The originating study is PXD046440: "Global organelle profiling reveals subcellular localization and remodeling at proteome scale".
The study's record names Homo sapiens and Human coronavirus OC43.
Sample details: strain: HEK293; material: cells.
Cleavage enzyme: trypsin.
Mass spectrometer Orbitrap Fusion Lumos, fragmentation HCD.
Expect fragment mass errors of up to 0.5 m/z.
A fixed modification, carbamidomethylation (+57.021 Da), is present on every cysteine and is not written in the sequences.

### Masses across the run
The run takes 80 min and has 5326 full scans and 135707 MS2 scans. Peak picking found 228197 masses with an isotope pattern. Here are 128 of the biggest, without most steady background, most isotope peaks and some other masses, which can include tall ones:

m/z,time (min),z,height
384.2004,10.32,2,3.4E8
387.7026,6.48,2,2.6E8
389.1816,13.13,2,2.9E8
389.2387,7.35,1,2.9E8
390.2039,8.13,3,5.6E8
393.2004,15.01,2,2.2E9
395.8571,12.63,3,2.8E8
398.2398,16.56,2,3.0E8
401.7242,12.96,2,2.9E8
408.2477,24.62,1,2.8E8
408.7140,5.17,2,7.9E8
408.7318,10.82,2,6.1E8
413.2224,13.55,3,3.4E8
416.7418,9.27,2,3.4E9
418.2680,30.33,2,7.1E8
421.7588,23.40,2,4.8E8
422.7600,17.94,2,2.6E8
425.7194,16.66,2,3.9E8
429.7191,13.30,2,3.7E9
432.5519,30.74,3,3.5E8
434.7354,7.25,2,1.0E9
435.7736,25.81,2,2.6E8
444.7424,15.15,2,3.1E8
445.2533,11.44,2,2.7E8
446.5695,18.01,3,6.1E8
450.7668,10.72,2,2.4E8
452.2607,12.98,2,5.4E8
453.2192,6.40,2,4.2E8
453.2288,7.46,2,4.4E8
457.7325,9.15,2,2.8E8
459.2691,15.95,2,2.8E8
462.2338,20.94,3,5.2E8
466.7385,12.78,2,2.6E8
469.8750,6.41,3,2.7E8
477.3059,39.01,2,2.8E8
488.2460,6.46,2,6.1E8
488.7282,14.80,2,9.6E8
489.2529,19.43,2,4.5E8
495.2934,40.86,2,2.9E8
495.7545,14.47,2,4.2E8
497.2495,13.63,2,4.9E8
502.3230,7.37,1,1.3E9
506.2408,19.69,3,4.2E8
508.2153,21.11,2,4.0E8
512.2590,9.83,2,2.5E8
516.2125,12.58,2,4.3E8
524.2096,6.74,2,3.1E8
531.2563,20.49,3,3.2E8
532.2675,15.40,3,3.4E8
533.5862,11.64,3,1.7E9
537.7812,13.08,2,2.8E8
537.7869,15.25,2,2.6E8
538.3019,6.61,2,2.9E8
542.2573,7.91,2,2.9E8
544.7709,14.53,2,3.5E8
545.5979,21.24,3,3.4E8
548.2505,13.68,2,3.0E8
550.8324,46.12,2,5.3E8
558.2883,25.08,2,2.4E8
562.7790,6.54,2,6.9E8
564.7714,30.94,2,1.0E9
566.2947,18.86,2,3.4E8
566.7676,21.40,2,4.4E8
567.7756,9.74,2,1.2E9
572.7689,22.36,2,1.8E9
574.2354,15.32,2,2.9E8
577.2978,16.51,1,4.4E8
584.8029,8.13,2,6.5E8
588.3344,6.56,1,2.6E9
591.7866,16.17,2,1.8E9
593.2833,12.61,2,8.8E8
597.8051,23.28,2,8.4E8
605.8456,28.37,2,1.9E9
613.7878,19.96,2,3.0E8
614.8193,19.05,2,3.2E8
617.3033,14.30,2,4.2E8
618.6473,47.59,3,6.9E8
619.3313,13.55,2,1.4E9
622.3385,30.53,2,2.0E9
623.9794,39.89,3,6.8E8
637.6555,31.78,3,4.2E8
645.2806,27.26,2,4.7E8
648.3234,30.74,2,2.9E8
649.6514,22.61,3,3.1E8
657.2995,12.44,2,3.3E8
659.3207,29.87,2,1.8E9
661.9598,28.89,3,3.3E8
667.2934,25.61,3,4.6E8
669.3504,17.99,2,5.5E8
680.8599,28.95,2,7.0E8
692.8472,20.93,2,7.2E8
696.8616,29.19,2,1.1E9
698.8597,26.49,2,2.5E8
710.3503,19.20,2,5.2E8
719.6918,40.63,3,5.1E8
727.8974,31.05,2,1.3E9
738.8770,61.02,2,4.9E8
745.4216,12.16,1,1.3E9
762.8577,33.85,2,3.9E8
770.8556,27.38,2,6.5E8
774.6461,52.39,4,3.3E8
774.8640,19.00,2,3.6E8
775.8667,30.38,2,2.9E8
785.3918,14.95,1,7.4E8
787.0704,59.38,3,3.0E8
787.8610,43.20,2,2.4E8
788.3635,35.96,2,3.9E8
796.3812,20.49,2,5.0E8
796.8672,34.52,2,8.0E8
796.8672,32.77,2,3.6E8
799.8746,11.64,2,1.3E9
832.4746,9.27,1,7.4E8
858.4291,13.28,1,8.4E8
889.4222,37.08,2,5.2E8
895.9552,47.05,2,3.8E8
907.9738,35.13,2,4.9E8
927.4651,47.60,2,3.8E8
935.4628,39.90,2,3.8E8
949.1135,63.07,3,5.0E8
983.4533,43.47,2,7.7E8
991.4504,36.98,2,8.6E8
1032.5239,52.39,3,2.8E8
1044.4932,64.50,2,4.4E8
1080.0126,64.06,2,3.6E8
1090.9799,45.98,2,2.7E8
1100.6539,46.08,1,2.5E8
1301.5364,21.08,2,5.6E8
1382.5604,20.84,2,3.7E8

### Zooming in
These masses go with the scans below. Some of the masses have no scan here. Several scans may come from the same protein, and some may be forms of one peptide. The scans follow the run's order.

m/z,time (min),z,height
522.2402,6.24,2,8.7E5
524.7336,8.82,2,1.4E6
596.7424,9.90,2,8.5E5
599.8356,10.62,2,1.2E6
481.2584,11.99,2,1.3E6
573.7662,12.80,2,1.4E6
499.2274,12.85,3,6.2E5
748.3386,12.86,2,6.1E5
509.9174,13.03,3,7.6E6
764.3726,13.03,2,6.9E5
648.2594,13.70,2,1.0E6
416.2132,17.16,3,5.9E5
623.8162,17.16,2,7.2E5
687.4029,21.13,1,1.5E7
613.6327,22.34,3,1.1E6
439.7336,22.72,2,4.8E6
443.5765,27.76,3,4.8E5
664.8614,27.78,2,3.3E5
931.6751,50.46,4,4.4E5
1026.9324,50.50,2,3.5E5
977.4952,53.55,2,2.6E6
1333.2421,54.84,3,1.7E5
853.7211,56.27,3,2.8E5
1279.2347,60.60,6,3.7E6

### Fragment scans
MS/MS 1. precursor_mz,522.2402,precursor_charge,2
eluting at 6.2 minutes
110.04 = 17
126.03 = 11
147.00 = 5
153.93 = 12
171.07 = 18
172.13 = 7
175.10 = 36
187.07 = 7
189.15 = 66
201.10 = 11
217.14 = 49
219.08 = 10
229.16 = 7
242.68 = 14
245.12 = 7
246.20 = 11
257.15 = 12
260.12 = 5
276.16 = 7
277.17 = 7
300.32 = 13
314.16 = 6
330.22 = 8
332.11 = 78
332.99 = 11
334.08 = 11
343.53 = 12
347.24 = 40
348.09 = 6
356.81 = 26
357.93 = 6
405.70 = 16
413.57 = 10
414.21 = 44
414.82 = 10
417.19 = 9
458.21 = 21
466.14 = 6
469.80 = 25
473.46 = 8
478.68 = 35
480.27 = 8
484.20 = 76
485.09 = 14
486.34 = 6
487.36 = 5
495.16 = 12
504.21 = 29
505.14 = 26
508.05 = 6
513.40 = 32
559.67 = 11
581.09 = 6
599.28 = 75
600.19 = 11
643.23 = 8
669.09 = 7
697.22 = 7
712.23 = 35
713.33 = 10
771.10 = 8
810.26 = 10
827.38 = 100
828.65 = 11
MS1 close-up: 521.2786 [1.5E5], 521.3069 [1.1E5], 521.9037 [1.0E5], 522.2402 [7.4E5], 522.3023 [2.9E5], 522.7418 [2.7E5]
Peptide call: SEDLDHTAR [99%]
Peak labels:
110.04 = 17 imm H
126.03 = 11 none
147.00 = 5 none
153.93 = 12 none
171.07 = 18 none
172.13 = 7 none
175.10 = 36 y1
187.07 = 7 none
189.15 = 66 a2
201.10 = 11 none
217.14 = 49 b2
219.08 = 10 none
229.16 = 7 y2-17
242.68 = 14 y4^2
245.12 = 7 none
246.20 = 11 y2
257.15 = 12 none
260.12 = 5 none
276.16 = 7 none
277.17 = 7 none
300.32 = 13 y5^2
314.16 = 6 b3-18
330.22 = 8 y3-17
332.11 = 78 b3
332.99 = 11 none
334.08 = 11 none
343.53 = 12 none
347.24 = 40 y3
348.09 = 6 none
356.81 = 26 y6^2
357.93 = 6 none
405.70 = 16 none
413.57 = 10 none
414.21 = 44 y7^2
414.82 = 10 none
417.19 = 9 a4
458.21 = 21 none
466.14 = 6 y4-18
469.80 = 25 none
473.46 = 8 none
478.68 = 35 y8^2
480.27 = 8 none
484.20 = 76 y4
485.09 = 14 y4 13C
486.34 = 6 none
487.36 = 5 none
495.16 = 12 none
504.21 = 29 none
505.14 = 26 none
508.05 = 6 none
513.40 = 32 p-18^2
559.67 = 11 none
581.09 = 6 none
599.28 = 75 y5
600.19 = 11 y5 13C
643.23 = 8 none
669.09 = 7 none
697.22 = 7 b6
712.23 = 35 y6
713.33 = 10 y6 13C
771.10 = 8 none
810.26 = 10 none
827.38 = 100 y7
828.65 = 11 none

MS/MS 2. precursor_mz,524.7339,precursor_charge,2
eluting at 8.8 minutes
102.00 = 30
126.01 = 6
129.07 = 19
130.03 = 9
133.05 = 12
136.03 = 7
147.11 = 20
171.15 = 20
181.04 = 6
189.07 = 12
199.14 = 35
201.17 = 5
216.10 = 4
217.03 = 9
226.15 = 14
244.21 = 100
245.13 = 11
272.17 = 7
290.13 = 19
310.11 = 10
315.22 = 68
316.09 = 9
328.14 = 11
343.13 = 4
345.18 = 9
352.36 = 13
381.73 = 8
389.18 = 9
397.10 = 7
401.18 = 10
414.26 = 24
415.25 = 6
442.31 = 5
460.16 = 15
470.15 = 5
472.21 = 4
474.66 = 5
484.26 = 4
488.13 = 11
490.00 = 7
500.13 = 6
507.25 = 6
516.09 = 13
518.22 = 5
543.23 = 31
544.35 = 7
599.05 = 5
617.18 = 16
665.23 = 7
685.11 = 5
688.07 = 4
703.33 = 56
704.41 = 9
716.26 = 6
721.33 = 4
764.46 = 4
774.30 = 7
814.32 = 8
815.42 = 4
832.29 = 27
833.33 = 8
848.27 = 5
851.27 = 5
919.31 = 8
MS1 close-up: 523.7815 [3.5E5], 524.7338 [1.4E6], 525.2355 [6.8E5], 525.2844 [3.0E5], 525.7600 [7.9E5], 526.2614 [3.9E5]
Peptide call: ESECEVAPK [99%]
Peak labels:
102.00 = 30 a1
126.01 = 6 none
129.07 = 19 y1-18
130.03 = 9 none
133.05 = 12 none
136.03 = 7 none
147.11 = 20 y1
171.15 = 20 none
181.04 = 6 none
189.07 = 12 a2
199.14 = 35 b2-18
201.17 = 5 none
216.10 = 4 none
217.03 = 9 b2
226.15 = 14 y2-18
244.21 = 100 y2
245.13 = 11 none
272.17 = 7 y5^2
290.13 = 19 none
310.11 = 10 none
315.22 = 68 y3
316.09 = 9 none
328.14 = 11 b3-18
343.13 = 4 none
345.18 = 9 none
352.36 = 13 y6^2
381.73 = 8 none
389.18 = 9 none
397.10 = 7 none
401.18 = 10 none
414.26 = 24 y4
415.25 = 6 y4 13C
442.31 = 5 none
460.16 = 15 y8^2
470.15 = 5 none
472.21 = 4 none
474.66 = 5 none
484.26 = 4 none
488.13 = 11 b4-18
490.00 = 7 none
500.13 = 6 none
507.25 = 6 none
516.09 = 13 none
518.22 = 5 none
543.23 = 31 y5
544.35 = 7 y5 13C
599.05 = 5 none
617.18 = 16 b5-18
665.23 = 7 none
685.11 = 5 none
688.07 = 4 none
703.33 = 56 y6
704.41 = 9 y6 13C
716.26 = 6 b6-18
721.33 = 4 none
764.46 = 4 none
774.30 = 7 none
814.32 = 8 y7-18
815.42 = 4 none
832.29 = 27 y7
833.33 = 8 y7 13C
848.27 = 5 none
851.27 = 5 none
919.31 = 8 y8

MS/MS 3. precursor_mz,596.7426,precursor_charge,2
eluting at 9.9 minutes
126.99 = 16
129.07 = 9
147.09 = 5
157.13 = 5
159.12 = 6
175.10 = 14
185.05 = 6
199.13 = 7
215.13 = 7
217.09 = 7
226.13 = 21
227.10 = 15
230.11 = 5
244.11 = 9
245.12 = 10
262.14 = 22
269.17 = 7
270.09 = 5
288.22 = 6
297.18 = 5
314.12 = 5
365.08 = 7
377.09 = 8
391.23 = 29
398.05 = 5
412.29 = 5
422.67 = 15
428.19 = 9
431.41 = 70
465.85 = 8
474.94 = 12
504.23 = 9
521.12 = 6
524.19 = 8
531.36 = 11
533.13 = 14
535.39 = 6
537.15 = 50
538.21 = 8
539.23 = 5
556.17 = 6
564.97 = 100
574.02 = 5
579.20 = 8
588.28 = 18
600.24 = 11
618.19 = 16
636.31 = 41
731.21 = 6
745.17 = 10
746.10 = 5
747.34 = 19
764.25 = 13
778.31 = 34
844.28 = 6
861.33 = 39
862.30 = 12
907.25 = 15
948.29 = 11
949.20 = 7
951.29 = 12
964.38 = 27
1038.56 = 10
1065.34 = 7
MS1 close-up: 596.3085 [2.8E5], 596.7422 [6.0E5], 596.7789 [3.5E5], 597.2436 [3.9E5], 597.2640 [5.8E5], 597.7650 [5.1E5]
Peptide call: EDSPQVCDDK [99%]
Peak labels:
126.99 = 16 none
129.07 = 9 y1-18
147.09 = 5 y1
157.13 = 5 none
159.12 = 6 none
175.10 = 14 none
185.05 = 6 none
199.13 = 7 none
215.13 = 7 none
217.09 = 7 a2
226.13 = 21 none
227.10 = 15 none
230.11 = 5 none
244.11 = 9 y2-18
245.12 = 10 b2 or y2-17
262.14 = 22 y2
269.17 = 7 none
270.09 = 5 none
288.22 = 6 none
297.18 = 5 none
314.12 = 5 b3-18
365.08 = 7 none
377.09 = 8 y3
391.23 = 29 none
398.05 = 5 none
412.29 = 5 none
422.67 = 15 none
428.19 = 9 none
431.41 = 70 y7^2
465.85 = 8 none
474.94 = 12 y8^2
504.23 = 9 none
521.12 = 6 none
524.19 = 8 none
531.36 = 11 none
533.13 = 14 none
535.39 = 6 none
537.15 = 50 y4
538.21 = 8 y4 13C
539.23 = 5 none
556.17 = 6 none
564.97 = 100 none
574.02 = 5 none
579.20 = 8 none
588.28 = 18 none
600.24 = 11 none
618.19 = 16 y5-18
636.31 = 41 y5
731.21 = 6 none
745.17 = 10 none
746.10 = 5 none
747.34 = 19 y6-17
764.25 = 13 y6
778.31 = 34 none
844.28 = 6 y7-17
861.33 = 39 y7
862.30 = 12 y7 13C
907.25 = 15 none
948.29 = 11 y8
949.20 = 7 y8 13C
951.29 = 12 none
964.38 = 27 none
1038.56 = 10 none
1065.34 = 7 none

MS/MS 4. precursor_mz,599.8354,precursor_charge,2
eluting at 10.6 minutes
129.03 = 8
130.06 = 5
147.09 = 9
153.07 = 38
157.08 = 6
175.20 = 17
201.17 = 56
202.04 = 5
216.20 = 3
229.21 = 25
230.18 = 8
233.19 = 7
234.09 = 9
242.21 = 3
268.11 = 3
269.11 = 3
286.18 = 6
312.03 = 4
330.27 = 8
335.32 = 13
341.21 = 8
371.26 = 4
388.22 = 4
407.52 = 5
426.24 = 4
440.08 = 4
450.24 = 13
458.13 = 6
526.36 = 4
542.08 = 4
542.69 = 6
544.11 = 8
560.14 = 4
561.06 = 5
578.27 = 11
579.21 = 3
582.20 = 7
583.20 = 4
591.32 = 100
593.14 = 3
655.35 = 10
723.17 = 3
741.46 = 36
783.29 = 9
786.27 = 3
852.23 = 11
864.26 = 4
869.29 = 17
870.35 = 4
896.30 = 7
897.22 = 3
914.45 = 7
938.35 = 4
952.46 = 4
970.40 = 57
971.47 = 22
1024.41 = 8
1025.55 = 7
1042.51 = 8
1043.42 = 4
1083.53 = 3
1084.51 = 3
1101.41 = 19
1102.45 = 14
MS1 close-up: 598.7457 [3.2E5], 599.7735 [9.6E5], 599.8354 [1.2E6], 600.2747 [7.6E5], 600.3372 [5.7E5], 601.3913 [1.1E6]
Peptide call: RQQLEQLQR [99%]
Peak labels:
129.03 = 8 a1
130.06 = 5 none
147.09 = 9 none
153.07 = 38 none
157.08 = 6 y1-18
175.20 = 17 y1
201.17 = 56 none
202.04 = 5 none
216.20 = 3 none
229.21 = 25 none
230.18 = 8 none
233.19 = 7 none
234.09 = 9 none
242.21 = 3 none
268.11 = 3 b2-17
269.11 = 3 none
286.18 = 6 none
312.03 = 4 none
330.27 = 8 none
335.32 = 13 none
341.21 = 8 none
371.26 = 4 none
388.22 = 4 none
407.52 = 5 none
426.24 = 4 none
440.08 = 4 none
450.24 = 13 none
458.13 = 6 none
526.36 = 4 none
542.08 = 4 none
542.69 = 6 none
544.11 = 8 y4
560.14 = 4 none
561.06 = 5 none
578.27 = 11 none
579.21 = 3 none
582.20 = 7 none
583.20 = 4 none
591.32 = 100 none
593.14 = 3 none
655.35 = 10 b5
723.17 = 3 none
741.46 = 36 none
783.29 = 9 b6
786.27 = 3 y6
852.23 = 11 none
864.26 = 4 none
869.29 = 17 none
870.35 = 4 none
896.30 = 7 none
897.22 = 3 none
914.45 = 7 y7
938.35 = 4 none
952.46 = 4 none
970.40 = 57 none
971.47 = 22 none
1024.41 = 8 none
1025.55 = 7 none
1042.51 = 8 y8
1043.42 = 4 y8 13C
1083.53 = 3 none
1084.51 = 3 none
1101.41 = 19 none
1102.45 = 14 none

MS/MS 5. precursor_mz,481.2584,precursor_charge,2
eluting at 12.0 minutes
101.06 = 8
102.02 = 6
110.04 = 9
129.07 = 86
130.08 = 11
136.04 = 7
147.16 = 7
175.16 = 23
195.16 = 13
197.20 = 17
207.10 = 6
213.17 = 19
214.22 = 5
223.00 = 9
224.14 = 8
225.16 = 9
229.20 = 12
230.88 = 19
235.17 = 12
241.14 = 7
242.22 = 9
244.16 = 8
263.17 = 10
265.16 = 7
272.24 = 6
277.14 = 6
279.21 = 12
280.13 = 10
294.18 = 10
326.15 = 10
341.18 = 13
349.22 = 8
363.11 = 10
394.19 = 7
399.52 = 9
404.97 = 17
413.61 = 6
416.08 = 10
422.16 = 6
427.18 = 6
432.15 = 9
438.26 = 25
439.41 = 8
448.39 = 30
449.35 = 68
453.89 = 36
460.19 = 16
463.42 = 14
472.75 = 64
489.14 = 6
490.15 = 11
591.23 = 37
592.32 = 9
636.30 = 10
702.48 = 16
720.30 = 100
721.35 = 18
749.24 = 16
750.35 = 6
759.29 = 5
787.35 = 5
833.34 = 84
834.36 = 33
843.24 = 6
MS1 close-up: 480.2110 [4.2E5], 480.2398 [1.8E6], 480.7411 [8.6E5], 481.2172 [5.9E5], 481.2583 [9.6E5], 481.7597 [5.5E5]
Peptide call: KLETWER [99%]
Peak labels:
101.06 = 8 a1
102.02 = 6 none
110.04 = 9 none
129.07 = 86 none
130.08 = 11 none
136.04 = 7 none
147.16 = 7 none
175.16 = 23 y1
195.16 = 13 none
197.20 = 17 none
207.10 = 6 none
213.17 = 19 none
214.22 = 5 none
223.00 = 9 none
224.14 = 8 none
225.16 = 9 b2-17
229.20 = 12 none
230.88 = 19 none
235.17 = 12 none
241.14 = 7 none
242.22 = 9 b2
244.16 = 8 none
263.17 = 10 none
265.16 = 7 none
272.24 = 6 none
277.14 = 6 none
279.21 = 12 none
280.13 = 10 none
294.18 = 10 none
326.15 = 10 none
341.18 = 13 none
349.22 = 8 none
363.11 = 10 none
394.19 = 7 none
399.52 = 9 none
404.97 = 17 none
413.61 = 6 none
416.08 = 10 none
422.16 = 6 none
427.18 = 6 none
432.15 = 9 none
438.26 = 25 none
439.41 = 8 none
448.39 = 30 none
449.35 = 68 none
453.89 = 36 none
460.19 = 16 none
463.42 = 14 none
472.75 = 64 none
489.14 = 6 none
490.15 = 11 y3
591.23 = 37 y4
592.32 = 9 y4 13C
636.30 = 10 none
702.48 = 16 none
720.30 = 100 y5
721.35 = 18 y5 13C
749.24 = 16 none
750.35 = 6 none
759.29 = 5 a6
787.35 = 5 b6
833.34 = 84 y6
834.36 = 33 y6 13C
843.24 = 6 none

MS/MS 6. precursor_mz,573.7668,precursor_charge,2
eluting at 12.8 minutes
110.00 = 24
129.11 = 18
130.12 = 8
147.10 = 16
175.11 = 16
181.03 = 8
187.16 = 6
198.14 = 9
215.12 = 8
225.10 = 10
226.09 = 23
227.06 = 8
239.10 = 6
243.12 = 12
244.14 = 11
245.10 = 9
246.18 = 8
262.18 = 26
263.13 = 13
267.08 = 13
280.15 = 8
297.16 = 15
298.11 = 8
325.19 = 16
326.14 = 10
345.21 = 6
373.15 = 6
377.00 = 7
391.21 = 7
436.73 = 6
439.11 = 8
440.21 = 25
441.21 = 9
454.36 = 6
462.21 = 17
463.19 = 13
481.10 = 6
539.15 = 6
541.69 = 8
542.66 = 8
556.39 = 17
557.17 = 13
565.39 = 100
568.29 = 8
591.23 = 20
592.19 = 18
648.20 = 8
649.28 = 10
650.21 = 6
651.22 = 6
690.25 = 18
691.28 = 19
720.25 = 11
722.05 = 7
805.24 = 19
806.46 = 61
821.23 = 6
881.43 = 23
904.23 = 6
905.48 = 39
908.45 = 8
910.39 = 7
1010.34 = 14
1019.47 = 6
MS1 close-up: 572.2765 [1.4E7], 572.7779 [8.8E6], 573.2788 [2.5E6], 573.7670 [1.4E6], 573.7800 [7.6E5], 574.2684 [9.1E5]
Peptide call: QNVDVEAEDK [99%]
Peak labels:
110.00 = 24 none
129.11 = 18 y1-18
130.12 = 8 none
147.10 = 16 y1
175.11 = 16 none
181.03 = 8 none
187.16 = 6 none
198.14 = 9 none
215.12 = 8 a2
225.10 = 10 b2-18
226.09 = 23 b2-17
227.06 = 8 none
239.10 = 6 none
243.12 = 12 b2
244.14 = 11 none
245.10 = 9 none
246.18 = 8 none
262.18 = 26 y2
263.13 = 13 none
267.08 = 13 none
280.15 = 8 none
297.16 = 15 none
298.11 = 8 none
325.19 = 16 b3-17
326.14 = 10 none
345.21 = 6 none
373.15 = 6 y3-18
377.00 = 7 none
391.21 = 7 y3
436.73 = 6 none
439.11 = 8 b4-18
440.21 = 25 b4-17
441.21 = 9 b4-17 13C
454.36 = 6 none
462.21 = 17 y4
463.19 = 13 none
481.10 = 6 none
539.15 = 6 b5-17
541.69 = 8 none
542.66 = 8 none
556.39 = 17 b5
557.17 = 13 none
565.39 = 100 none
568.29 = 8 none
591.23 = 20 y5
592.19 = 18 none
648.20 = 8 none
649.28 = 10 none
650.21 = 6 none
651.22 = 6 none
690.25 = 18 y6
691.28 = 19 none
720.25 = 11 none
722.05 = 7 none
805.24 = 19 y7
806.46 = 61 none
821.23 = 6 none
881.43 = 23 none
904.23 = 6 y8
905.48 = 39 none
908.45 = 8 none
910.39 = 7 none
1010.34 = 14 none
1019.47 = 6 none

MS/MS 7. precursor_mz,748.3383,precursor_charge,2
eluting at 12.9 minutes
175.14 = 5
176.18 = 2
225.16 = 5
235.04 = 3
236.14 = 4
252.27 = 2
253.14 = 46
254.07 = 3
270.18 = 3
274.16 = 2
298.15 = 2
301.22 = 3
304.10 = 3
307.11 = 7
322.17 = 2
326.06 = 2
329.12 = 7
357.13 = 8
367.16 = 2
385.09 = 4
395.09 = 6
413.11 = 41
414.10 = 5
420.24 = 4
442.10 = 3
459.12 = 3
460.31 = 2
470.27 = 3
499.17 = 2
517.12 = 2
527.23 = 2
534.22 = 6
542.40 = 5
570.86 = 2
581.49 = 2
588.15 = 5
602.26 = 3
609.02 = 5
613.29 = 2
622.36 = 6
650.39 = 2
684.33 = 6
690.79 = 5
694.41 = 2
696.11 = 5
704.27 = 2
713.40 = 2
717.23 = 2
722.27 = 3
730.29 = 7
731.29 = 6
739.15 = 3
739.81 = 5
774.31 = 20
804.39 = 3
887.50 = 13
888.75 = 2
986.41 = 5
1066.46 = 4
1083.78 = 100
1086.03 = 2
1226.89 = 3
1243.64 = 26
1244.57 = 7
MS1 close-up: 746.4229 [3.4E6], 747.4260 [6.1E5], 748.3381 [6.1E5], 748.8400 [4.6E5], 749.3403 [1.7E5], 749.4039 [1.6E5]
Peptide call: DHCPVLGEQNGNR [99%]
Peak labels:
175.14 = 5 y1
176.18 = 2 none
225.16 = 5 a2
235.04 = 3 b2-18
236.14 = 4 none
252.27 = 2 none
253.14 = 46 b2
254.07 = 3 none
270.18 = 3 none
274.16 = 2 none
298.15 = 2 none
301.22 = 3 none
304.10 = 3 none
307.11 = 7 none
322.17 = 2 none
326.06 = 2 none
329.12 = 7 y3-17
357.13 = 8 none
367.16 = 2 none
385.09 = 4 a3
395.09 = 6 b3-18
413.11 = 41 b3
414.10 = 5 b3 13C
420.24 = 4 none
442.10 = 3 none
459.12 = 3 none
460.31 = 2 none
470.27 = 3 none
499.17 = 2 none
517.12 = 2 none
527.23 = 2 none
534.22 = 6 none
542.40 = 5 y10^2
570.86 = 2 none
581.49 = 2 none
588.15 = 5 y5
602.26 = 3 none
609.02 = 5 none
613.29 = 2 none
622.36 = 6 y11^2
650.39 = 2 none
684.33 = 6 none
690.79 = 5 y12^2
694.41 = 2 none
696.11 = 5 none
704.27 = 2 b6-18
713.40 = 2 none
717.23 = 2 none
722.27 = 3 b6
730.29 = 7 none
731.29 = 6 none
739.15 = 3 none
739.81 = 5 none
774.31 = 20 y7
804.39 = 3 none
887.50 = 13 y8
888.75 = 2 none
986.41 = 5 y9
1066.46 = 4 y10-17
1083.78 = 100 y10
1086.03 = 2 none
1226.89 = 3 none
1243.64 = 26 y11
1244.57 = 7 y11 13C

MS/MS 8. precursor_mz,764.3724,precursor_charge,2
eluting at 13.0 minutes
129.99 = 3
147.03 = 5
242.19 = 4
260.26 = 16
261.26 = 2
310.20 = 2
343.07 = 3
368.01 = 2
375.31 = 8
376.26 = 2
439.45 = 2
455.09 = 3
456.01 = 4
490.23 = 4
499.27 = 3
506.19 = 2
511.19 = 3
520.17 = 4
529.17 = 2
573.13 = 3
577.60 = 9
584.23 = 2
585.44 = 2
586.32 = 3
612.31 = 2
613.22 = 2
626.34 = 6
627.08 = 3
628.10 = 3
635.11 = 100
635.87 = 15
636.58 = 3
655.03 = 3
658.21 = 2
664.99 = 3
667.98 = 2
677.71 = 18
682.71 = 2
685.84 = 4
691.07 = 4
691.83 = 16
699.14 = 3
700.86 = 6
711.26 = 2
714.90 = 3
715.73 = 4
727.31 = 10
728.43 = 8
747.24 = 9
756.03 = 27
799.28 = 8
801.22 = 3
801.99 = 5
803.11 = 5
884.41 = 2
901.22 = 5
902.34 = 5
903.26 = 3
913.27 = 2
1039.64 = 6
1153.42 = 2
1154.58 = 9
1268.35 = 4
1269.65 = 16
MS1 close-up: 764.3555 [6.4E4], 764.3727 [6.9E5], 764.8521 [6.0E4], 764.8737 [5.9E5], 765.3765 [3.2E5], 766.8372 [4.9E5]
Peptide call: RGGEVLDSSHDDIK [99%]
Peak labels:
129.99 = 3 y1-17
147.03 = 5 y1
242.19 = 4 y2-18
260.26 = 16 y2
261.26 = 2 none
310.20 = 2 none
343.07 = 3 none
368.01 = 2 none
375.31 = 8 y3
376.26 = 2 y3 13C
439.45 = 2 none
455.09 = 3 none
456.01 = 4 none
490.23 = 4 y4
499.27 = 3 b5
506.19 = 2 none
511.19 = 3 none
520.17 = 4 none
529.17 = 2 none
573.13 = 3 none
577.60 = 9 b11^2
584.23 = 2 a6
585.44 = 2 none
586.32 = 3 none
612.31 = 2 b6
613.22 = 2 none
626.34 = 6 none
627.08 = 3 y5
628.10 = 3 none
635.11 = 100 b12^2
635.87 = 15 none
636.58 = 3 none
655.03 = 3 none
658.21 = 2 none
664.99 = 3 none
667.98 = 2 none
677.71 = 18 y13-18^2 or y13-17^2
682.71 = 2 none
685.84 = 4 none
691.07 = 4 none
691.83 = 16 none
699.14 = 3 none
700.86 = 6 none
711.26 = 2 none
714.90 = 3 none
715.73 = 4 none
727.31 = 10 b7
728.43 = 8 none
747.24 = 9 none
756.03 = 27 none
799.28 = 8 none
801.22 = 3 y7
801.99 = 5 none
803.11 = 5 none
884.41 = 2 b9-17
901.22 = 5 b9
902.34 = 5 none
903.26 = 3 none
913.27 = 2 none
1039.64 = 6 none
1153.42 = 2 b11
1154.58 = 9 none
1268.35 = 4 b12
1269.65 = 16 none

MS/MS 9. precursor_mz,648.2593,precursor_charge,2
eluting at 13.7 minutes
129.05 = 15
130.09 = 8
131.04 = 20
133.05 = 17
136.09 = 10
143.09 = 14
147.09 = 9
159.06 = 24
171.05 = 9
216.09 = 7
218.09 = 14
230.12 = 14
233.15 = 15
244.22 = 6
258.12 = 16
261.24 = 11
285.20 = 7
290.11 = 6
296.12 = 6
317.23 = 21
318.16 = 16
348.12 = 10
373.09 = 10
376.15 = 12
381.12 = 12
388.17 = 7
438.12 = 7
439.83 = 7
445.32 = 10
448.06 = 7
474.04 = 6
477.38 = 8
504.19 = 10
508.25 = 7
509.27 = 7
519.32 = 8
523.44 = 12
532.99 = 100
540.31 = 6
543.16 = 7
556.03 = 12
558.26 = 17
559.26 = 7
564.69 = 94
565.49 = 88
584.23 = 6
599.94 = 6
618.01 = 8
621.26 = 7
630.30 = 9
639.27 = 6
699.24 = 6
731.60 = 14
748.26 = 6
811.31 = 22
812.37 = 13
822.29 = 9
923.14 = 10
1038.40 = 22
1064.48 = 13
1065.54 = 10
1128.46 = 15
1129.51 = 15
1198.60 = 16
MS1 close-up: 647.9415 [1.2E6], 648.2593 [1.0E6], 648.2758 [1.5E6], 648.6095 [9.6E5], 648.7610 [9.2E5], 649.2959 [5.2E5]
Peptide call: PCDTGCTGWNK [99%]
Peak labels:
129.05 = 15 y1-18
130.09 = 8 none
131.04 = 20 none
133.05 = 17 none
136.09 = 10 none
143.09 = 14 none
147.09 = 9 y1
159.06 = 24 imm W
171.05 = 9 none
216.09 = 7 none
218.09 = 14 none
230.12 = 14 a2
233.15 = 15 none
244.22 = 6 y2-17
258.12 = 16 b2
261.24 = 11 y2
285.20 = 7 none
290.11 = 6 none
296.12 = 6 none
317.23 = 21 none
318.16 = 16 none
348.12 = 10 none
373.09 = 10 b3
376.15 = 12 none
381.12 = 12 none
388.17 = 7 none
438.12 = 7 none
439.83 = 7 none
445.32 = 10 none
448.06 = 7 none
474.04 = 6 b4
477.38 = 8 none
504.19 = 10 y4
508.25 = 7 none
509.27 = 7 none
519.32 = 8 none
523.44 = 12 none
532.99 = 100 none
540.31 = 6 none
543.16 = 7 none
556.03 = 12 none
558.26 = 17 none
559.26 = 7 none
564.69 = 94 none
565.49 = 88 none
584.23 = 6 none
599.94 = 6 y10^2
618.01 = 8 none
621.26 = 7 none
630.30 = 9 none
639.27 = 6 p-18^2
699.24 = 6 none
731.60 = 14 none
748.26 = 6 y6-17
811.31 = 22 none
812.37 = 13 none
822.29 = 9 y7
923.14 = 10 none
1038.40 = 22 y9
1064.48 = 13 none
1065.54 = 10 none
1128.46 = 15 none
1129.51 = 15 none
1198.60 = 16 y10

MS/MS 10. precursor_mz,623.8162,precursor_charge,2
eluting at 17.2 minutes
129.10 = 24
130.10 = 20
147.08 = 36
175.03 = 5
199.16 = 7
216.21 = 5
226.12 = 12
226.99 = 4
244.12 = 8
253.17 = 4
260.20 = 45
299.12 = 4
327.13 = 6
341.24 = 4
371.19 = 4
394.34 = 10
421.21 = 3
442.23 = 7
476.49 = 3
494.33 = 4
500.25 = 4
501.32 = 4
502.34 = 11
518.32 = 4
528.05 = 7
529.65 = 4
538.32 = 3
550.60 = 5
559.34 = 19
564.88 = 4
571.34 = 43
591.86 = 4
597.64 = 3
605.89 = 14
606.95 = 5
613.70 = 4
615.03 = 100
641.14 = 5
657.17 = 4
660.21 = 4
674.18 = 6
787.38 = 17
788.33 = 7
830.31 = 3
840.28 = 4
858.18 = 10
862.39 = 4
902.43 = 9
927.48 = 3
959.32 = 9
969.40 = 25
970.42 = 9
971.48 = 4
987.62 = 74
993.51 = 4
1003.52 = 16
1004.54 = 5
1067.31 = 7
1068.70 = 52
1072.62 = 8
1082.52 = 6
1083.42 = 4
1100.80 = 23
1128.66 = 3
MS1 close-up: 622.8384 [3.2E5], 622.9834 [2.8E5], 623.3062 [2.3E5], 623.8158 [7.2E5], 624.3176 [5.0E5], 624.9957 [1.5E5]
Peptide call: ENTDLREEIK [99%]
Peak labels:
129.10 = 24 y1-18
130.10 = 20 none
147.08 = 36 y1
175.03 = 5 none
199.16 = 7 none
216.21 = 5 a2
226.12 = 12 b2-18
226.99 = 4 none
244.12 = 8 b2
253.17 = 4 none
260.20 = 45 y2
299.12 = 4 none
327.13 = 6 b3-18
341.24 = 4 none
371.19 = 4 y3-18
394.34 = 10 y6^2
421.21 = 3 none
442.23 = 7 b4-18
476.49 = 3 none
494.33 = 4 none
500.25 = 4 y4-18
501.32 = 4 none
502.34 = 11 y8^2
518.32 = 4 y4
528.05 = 7 none
529.65 = 4 none
538.32 = 3 none
550.60 = 5 none
559.34 = 19 y9^2
564.88 = 4 none
571.34 = 43 none
591.86 = 4 none
597.64 = 3 none
605.89 = 14 none
606.95 = 5 none
613.70 = 4 none
615.03 = 100 p-18^2
641.14 = 5 none
657.17 = 4 none
660.21 = 4 none
674.18 = 6 none
787.38 = 17 y6
788.33 = 7 y6 13C
830.31 = 3 none
840.28 = 4 b7-18
858.18 = 10 none
862.39 = 4 none
902.43 = 9 y7
927.48 = 3 none
959.32 = 9 none
969.40 = 25 b8-18
970.42 = 9 none
971.48 = 4 none
987.62 = 74 none
993.51 = 4 none
1003.52 = 16 y8
1004.54 = 5 y8 13C
1067.31 = 7 none
1068.70 = 52 none
1072.62 = 8 none
1082.52 = 6 b9-18
1083.42 = 4 none
1100.80 = 23 none
1128.66 = 3 none

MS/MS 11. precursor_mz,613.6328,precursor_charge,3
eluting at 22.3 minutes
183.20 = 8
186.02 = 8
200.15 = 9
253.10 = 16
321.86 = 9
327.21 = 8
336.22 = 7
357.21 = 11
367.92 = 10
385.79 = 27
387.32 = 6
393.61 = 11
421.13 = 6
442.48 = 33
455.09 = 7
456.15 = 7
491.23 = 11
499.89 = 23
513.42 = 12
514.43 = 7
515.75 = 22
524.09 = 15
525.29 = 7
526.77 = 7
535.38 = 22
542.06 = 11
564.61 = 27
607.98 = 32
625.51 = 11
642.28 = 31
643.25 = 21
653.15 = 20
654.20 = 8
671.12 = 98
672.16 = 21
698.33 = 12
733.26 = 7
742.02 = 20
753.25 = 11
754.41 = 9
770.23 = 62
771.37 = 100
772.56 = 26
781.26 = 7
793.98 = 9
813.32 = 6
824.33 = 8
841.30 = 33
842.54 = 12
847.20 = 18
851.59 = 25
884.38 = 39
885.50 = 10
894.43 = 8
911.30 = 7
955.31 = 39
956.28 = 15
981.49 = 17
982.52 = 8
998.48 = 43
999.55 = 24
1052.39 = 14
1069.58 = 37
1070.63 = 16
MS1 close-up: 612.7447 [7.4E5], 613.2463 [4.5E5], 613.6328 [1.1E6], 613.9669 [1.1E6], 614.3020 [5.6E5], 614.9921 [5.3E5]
Peptide call: HDDSSEVANIEERPIK [99%]
Peak labels:
183.20 = 8 none
186.02 = 8 none
200.15 = 9 none
253.10 = 16 b2
321.86 = 9 y5^2
327.21 = 8 none
336.22 = 7 b6^2
357.21 = 11 y3
367.92 = 10 b3
385.79 = 27 b7^2
387.32 = 6 none
393.61 = 11 none
421.13 = 6 b8^2
442.48 = 33 none
455.09 = 7 b4
456.15 = 7 none
491.23 = 11 none
499.89 = 23 y8^2
513.42 = 12 y4
514.43 = 7 none
515.75 = 22 none
524.09 = 15 b5-18
525.29 = 7 b5-18 13C
526.77 = 7 none
535.38 = 22 y9^2
542.06 = 11 b5
564.61 = 27 none
607.98 = 32 none
625.51 = 11 none
642.28 = 31 y5
643.25 = 21 none
653.15 = 20 b6-18
654.20 = 8 b6-18 13C
671.12 = 98 b6
672.16 = 21 b6 13C
698.33 = 12 none
733.26 = 7 none
742.02 = 20 b13^2
753.25 = 11 none
754.41 = 9 none
770.23 = 62 b7
771.37 = 100 y6
772.56 = 26 y6 13C
781.26 = 7 b14-18^2
793.98 = 9 y14^2
813.32 = 6 none
824.33 = 8 none
841.30 = 33 b8
842.54 = 12 none
847.20 = 18 b15^2
851.59 = 25 y15^2
884.38 = 39 y7
885.50 = 10 y7 13C
894.43 = 8 none
911.30 = 7 none
955.31 = 39 b9
956.28 = 15 b9 13C
981.49 = 17 y8-17
982.52 = 8 y8-17 13C
998.48 = 43 y8
999.55 = 24 y8 13C
1052.39 = 14 none
1069.58 = 37 y9
1070.63 = 16 y9 13C

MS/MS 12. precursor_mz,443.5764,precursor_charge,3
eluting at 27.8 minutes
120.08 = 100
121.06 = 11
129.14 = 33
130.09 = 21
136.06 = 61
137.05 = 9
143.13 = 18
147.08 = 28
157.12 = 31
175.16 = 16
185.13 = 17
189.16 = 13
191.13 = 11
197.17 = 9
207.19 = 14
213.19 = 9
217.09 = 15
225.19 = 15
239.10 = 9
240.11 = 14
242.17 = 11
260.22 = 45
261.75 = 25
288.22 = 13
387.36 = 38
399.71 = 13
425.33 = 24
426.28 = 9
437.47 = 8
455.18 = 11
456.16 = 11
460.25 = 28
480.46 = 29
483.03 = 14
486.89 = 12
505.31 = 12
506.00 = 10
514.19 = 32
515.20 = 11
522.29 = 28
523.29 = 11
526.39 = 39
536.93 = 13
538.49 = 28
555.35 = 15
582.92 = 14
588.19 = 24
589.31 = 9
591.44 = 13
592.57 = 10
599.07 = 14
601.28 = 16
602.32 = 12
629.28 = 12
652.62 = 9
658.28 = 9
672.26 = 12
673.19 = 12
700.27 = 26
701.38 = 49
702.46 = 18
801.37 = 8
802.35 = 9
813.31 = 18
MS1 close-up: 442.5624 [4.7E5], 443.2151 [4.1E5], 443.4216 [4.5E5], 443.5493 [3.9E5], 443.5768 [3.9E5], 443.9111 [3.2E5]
Peptide call: QQIADLREDLK [85%]; alternatively anything else [15%]
Peak labels:
120.08 = 100 none
121.06 = 11 none
129.14 = 33 y1-18 or b2^2
130.09 = 21 none
136.06 = 61 none
137.05 = 9 none
143.13 = 18 none
147.08 = 28 y1
157.12 = 31 none
175.16 = 16 none
185.13 = 17 none
189.16 = 13 none
191.13 = 11 none
197.17 = 9 none
207.19 = 14 none
213.19 = 9 none
217.09 = 15 none
225.19 = 15 none
239.10 = 9 b2-18
240.11 = 14 b2-17
242.17 = 11 y2-18
260.22 = 45 y2
261.75 = 25 none
288.22 = 13 none
387.36 = 38 y6^2
399.71 = 13 none
425.33 = 24 none
426.28 = 9 none
437.47 = 8 none
455.18 = 11 none
456.16 = 11 none
460.25 = 28 none
480.46 = 29 y8^2
483.03 = 14 none
486.89 = 12 none
505.31 = 12 none
506.00 = 10 none
514.19 = 32 none
515.20 = 11 none
522.29 = 28 none
523.29 = 11 none
526.39 = 39 b9-18^2
536.93 = 13 y9^2
538.49 = 28 none
555.35 = 15 none
582.92 = 14 none
588.19 = 24 none
589.31 = 9 none
591.44 = 13 none
592.57 = 10 none
599.07 = 14 none
601.28 = 16 none
602.32 = 12 none
629.28 = 12 none
652.62 = 9 none
658.28 = 9 none
672.26 = 12 none
673.19 = 12 none
700.27 = 26 none
701.38 = 49 none
702.46 = 18 none
801.37 = 8 none
802.35 = 9 none
813.31 = 18 none

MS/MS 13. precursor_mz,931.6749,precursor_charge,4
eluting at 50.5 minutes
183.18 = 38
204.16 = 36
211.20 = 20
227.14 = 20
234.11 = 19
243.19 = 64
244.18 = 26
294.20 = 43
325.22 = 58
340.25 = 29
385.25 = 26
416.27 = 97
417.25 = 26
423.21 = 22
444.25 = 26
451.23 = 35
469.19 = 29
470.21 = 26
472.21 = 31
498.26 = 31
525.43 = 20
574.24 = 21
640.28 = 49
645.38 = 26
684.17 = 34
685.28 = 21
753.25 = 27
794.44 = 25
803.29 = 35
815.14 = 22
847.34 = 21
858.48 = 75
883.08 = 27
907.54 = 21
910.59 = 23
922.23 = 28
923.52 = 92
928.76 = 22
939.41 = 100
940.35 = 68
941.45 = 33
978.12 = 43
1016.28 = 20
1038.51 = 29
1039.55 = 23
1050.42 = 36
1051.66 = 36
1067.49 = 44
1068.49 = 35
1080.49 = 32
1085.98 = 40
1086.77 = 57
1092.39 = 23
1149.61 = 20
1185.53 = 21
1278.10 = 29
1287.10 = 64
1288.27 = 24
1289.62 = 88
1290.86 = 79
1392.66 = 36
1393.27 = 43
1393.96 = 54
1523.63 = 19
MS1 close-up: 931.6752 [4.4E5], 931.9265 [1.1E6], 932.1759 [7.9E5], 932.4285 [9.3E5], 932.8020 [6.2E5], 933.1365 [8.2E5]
Peptide call: EPLEPLNFPDPEYKEEEEDQDIQGEISHPDGK [90%]
Peak labels:
183.18 = 38 none
204.16 = 36 y2
211.20 = 20 none
227.14 = 20 b2
234.11 = 19 none
243.19 = 64 none
244.18 = 26 none
294.20 = 43 none
325.22 = 58 none
340.25 = 29 b3
385.25 = 26 none
416.27 = 97 y4
417.25 = 26 y4 13C
423.21 = 22 none
444.25 = 26 none
451.23 = 35 b4-18
469.19 = 29 b4
470.21 = 26 none
472.21 = 31 none
498.26 = 31 none
525.43 = 20 none
574.24 = 21 none
640.28 = 49 y6
645.38 = 26 none
684.17 = 34 none
685.28 = 21 none
753.25 = 27 y7
794.44 = 25 none
803.29 = 35 none
815.14 = 22 none
847.34 = 21 none
858.48 = 75 none
883.08 = 27 none
907.54 = 21 none
910.59 = 23 none
922.23 = 28 none
923.52 = 92 none
928.76 = 22 y24^3
939.41 = 100 y9
940.35 = 68 y9 13C
941.45 = 33 none
978.12 = 43 y25^3
1016.28 = 20 none
1038.51 = 29 none
1039.55 = 23 none
1050.42 = 36 none
1051.66 = 36 none
1067.49 = 44 y10
1068.49 = 35 y10 13C
1080.49 = 32 none
1085.98 = 40 y28^3
1086.77 = 57 none
1092.39 = 23 y19^2
1149.61 = 20 none
1185.53 = 21 none
1278.10 = 29 none
1287.10 = 64 none
1288.27 = 24 none
1289.62 = 88 none
1290.86 = 79 none
1392.66 = 36 y24^2
1393.27 = 43 b23^2
1393.96 = 54 none
1523.63 = 19 y26^2 or b13-18

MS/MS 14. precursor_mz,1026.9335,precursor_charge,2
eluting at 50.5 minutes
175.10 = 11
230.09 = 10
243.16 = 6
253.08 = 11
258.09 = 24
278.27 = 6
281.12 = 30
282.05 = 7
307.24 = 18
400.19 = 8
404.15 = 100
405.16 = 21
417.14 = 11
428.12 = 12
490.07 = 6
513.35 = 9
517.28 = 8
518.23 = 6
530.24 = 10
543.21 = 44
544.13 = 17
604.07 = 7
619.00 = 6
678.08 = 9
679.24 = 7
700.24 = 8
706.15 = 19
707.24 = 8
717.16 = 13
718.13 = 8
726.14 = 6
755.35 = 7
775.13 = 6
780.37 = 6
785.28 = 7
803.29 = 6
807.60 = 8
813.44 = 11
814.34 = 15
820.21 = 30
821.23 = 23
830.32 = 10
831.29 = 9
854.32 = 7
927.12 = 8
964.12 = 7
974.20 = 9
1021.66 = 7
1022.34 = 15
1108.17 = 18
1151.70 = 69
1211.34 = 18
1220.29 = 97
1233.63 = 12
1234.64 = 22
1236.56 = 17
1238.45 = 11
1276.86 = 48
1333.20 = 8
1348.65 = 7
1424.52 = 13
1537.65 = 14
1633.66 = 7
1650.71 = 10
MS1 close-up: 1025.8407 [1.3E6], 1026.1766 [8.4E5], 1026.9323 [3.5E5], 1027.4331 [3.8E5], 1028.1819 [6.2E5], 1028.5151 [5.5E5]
Peptide call: unidentified

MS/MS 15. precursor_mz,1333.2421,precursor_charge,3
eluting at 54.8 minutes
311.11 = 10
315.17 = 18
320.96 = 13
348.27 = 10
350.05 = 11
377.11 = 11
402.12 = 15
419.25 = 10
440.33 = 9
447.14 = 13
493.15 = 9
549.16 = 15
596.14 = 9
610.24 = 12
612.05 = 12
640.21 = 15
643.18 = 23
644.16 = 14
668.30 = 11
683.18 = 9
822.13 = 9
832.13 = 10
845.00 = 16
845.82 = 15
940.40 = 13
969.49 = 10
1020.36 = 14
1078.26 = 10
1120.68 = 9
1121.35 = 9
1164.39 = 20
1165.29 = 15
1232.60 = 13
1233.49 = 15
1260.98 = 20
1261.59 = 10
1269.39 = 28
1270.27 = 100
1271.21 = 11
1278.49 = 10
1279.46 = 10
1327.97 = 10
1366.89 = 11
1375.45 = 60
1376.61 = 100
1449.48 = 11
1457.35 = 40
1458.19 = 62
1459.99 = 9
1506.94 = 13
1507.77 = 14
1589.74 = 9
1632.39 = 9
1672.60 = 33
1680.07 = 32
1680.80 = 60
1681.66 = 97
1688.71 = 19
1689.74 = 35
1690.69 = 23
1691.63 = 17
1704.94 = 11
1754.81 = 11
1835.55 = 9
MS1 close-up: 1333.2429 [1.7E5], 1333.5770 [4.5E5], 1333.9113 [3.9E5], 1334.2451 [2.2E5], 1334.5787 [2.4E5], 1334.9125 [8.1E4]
Peptide call: ATCCFPSYVYPDPTQEETYPSNILSHEQSNFCR [90%]
Peak labels:
311.11 = 10 none
315.17 = 18 b3-18
320.96 = 13 none
348.27 = 10 none
350.05 = 11 none
377.11 = 11 none
402.12 = 15 none
419.25 = 10 none
440.33 = 9 none
447.14 = 13 none
493.15 = 9 b4
549.16 = 15 none
596.14 = 9 y4
610.24 = 12 none
612.05 = 12 none
640.21 = 15 b5
643.18 = 23 none
644.16 = 14 none
668.30 = 11 none
683.18 = 9 y5
822.13 = 9 none
832.13 = 10 none
845.00 = 16 y14^2
845.82 = 15 none
940.40 = 13 y7
969.49 = 10 none
1020.36 = 14 none
1078.26 = 10 none
1120.68 = 9 none
1121.35 = 9 none
1164.39 = 20 y9
1165.29 = 15 y9 13C
1232.60 = 13 none
1233.49 = 15 none
1260.98 = 20 none
1261.59 = 10 none
1269.39 = 28 y21^2
1270.27 = 100 none
1271.21 = 11 none
1278.49 = 10 none
1279.46 = 10 none
1327.97 = 10 none
1366.89 = 11 none
1375.45 = 60 y23^2
1376.61 = 100 none
1449.48 = 11 none
1457.35 = 40 none
1458.19 = 62 none
1459.99 = 9 none
1506.94 = 13 none
1507.77 = 14 none
1589.74 = 9 none
1632.39 = 9 none
1672.60 = 33 none
1680.07 = 32 y28^2
1680.80 = 60 none
1681.66 = 97 none
1688.71 = 19 y14
1689.74 = 35 none
1690.69 = 23 none
1691.63 = 17 none
1704.94 = 11 none
1754.81 = 11 none
1835.55 = 9 none

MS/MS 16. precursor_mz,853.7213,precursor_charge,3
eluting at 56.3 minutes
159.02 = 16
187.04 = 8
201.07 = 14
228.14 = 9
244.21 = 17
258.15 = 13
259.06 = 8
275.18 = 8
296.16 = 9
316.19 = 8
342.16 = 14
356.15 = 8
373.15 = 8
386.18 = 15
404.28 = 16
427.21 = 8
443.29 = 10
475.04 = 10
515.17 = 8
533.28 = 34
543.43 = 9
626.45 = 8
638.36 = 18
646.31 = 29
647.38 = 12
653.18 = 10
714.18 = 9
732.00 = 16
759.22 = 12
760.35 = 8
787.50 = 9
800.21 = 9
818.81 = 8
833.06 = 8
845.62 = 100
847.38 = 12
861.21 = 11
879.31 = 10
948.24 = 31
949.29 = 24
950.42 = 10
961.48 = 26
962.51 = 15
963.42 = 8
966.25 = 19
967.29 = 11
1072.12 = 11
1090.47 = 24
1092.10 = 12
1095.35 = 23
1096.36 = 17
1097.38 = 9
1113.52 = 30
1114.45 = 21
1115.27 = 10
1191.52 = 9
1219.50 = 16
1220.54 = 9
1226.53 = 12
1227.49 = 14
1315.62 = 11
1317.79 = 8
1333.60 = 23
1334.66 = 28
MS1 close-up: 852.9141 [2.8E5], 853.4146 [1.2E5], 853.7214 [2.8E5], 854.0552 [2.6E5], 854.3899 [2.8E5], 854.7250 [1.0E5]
Peptide call: GTHFSDSFSFINEEDSLLEEQK [99%]
Peak labels:
159.02 = 16 b2
187.04 = 8 none
201.07 = 14 none
228.14 = 9 none
244.21 = 17 none
258.15 = 13 y2-17
259.06 = 8 none
275.18 = 8 y2
296.16 = 9 b3
316.19 = 8 none
342.16 = 14 none
356.15 = 8 none
373.15 = 8 none
386.18 = 15 y3-18
404.28 = 16 y3
427.21 = 8 none
443.29 = 10 b4
475.04 = 10 none
515.17 = 8 y4-18
533.28 = 34 y4
543.43 = 9 none
626.45 = 8 none
638.36 = 18 none
646.31 = 29 y5
647.38 = 12 y5 13C
653.18 = 10 none
714.18 = 9 b7-18
732.00 = 16 none
759.22 = 12 none
760.35 = 8 none
787.50 = 9 none
800.21 = 9 none
818.81 = 8 none
833.06 = 8 none
845.62 = 100 none
847.38 = 12 none
861.21 = 11 none
879.31 = 10 b8
948.24 = 31 b17-18^2 or b9-18
949.29 = 24 none
950.42 = 10 none
961.48 = 26 y8
962.51 = 15 y8 13C
963.42 = 8 none
966.25 = 19 b9
967.29 = 11 b9 13C
1072.12 = 11 none
1090.47 = 24 y9
1092.10 = 12 none
1095.35 = 23 b10-18
1096.36 = 17 b10-18 13C
1097.38 = 9 none
1113.52 = 30 b10
1114.45 = 21 b10 13C
1115.27 = 10 none
1191.52 = 9 none
1219.50 = 16 y10
1220.54 = 9 y10 13C
1226.53 = 12 b11
1227.49 = 14 none
1315.62 = 11 y11-18
1317.79 = 8 none
1333.60 = 23 y11
1334.66 = 28 none

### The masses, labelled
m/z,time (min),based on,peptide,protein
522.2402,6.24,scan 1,SEDLDHTAR,CPAP
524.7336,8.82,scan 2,ESECEVAPK,CPAP
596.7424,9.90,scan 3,EDSPQVCDDK,CPAP
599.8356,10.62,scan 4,RQQLEQLQR,CPAP
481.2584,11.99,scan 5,KLETWER,CPAP
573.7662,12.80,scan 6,QNVDVEAEDK,MIB1
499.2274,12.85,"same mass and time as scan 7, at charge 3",DHCPVLGEQNGNR,MIB1
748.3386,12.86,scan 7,DHCPVLGEQNGNR,MIB1
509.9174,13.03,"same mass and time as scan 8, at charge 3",RGGEVLDSSHDDIK,CLPX
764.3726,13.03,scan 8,RGGEVLDSSHDDIK,CLPX
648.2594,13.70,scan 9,PCDTGCTGWNK,CPAP
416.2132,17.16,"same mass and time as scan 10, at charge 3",ENTDLREEIK,CPAP
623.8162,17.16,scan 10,ENTDLREEIK,CPAP
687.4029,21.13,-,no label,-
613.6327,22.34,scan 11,HDDSSEVANIEERPIK,CPAP
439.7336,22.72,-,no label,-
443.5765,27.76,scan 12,QQIADLREDLK,CPAP
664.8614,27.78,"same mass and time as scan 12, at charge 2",QQIADLREDLK,CPAP
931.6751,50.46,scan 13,EPLEPLNFPDPEYKEEEEDQDIQGEISHPDGK,CPAP
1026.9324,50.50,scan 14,no label,-
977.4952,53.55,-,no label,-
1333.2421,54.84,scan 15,ATCCFPSYVYPDPTQEETYPSNILSHEQSNFCR,CPAP
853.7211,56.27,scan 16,GTHFSDSFSFINEEDSLLEEQK,CPAP
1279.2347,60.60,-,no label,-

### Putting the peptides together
- Scans 1, 2, 3, 4, 5, 9, 10, 11, 12, 13, 15 and 16: 12 peptides of Centrosomal P4.1-associated protein (CPAP, Q9HC77). These scans cover residues 58-79, 162-170, 214-246, 313-328, 509-519, 560-566, 637-645, 648-656, 729-738, 1001-1011, 1034-1043 and 1128-1159 of its 1338 residues.
- Scans 6 and 7: 2 peptides of E3 ubiquitin-protein ligase MIB1 (MIB1, Q86YT6). These scans cover residues 229-241 and 486-495 of its 1006 residues.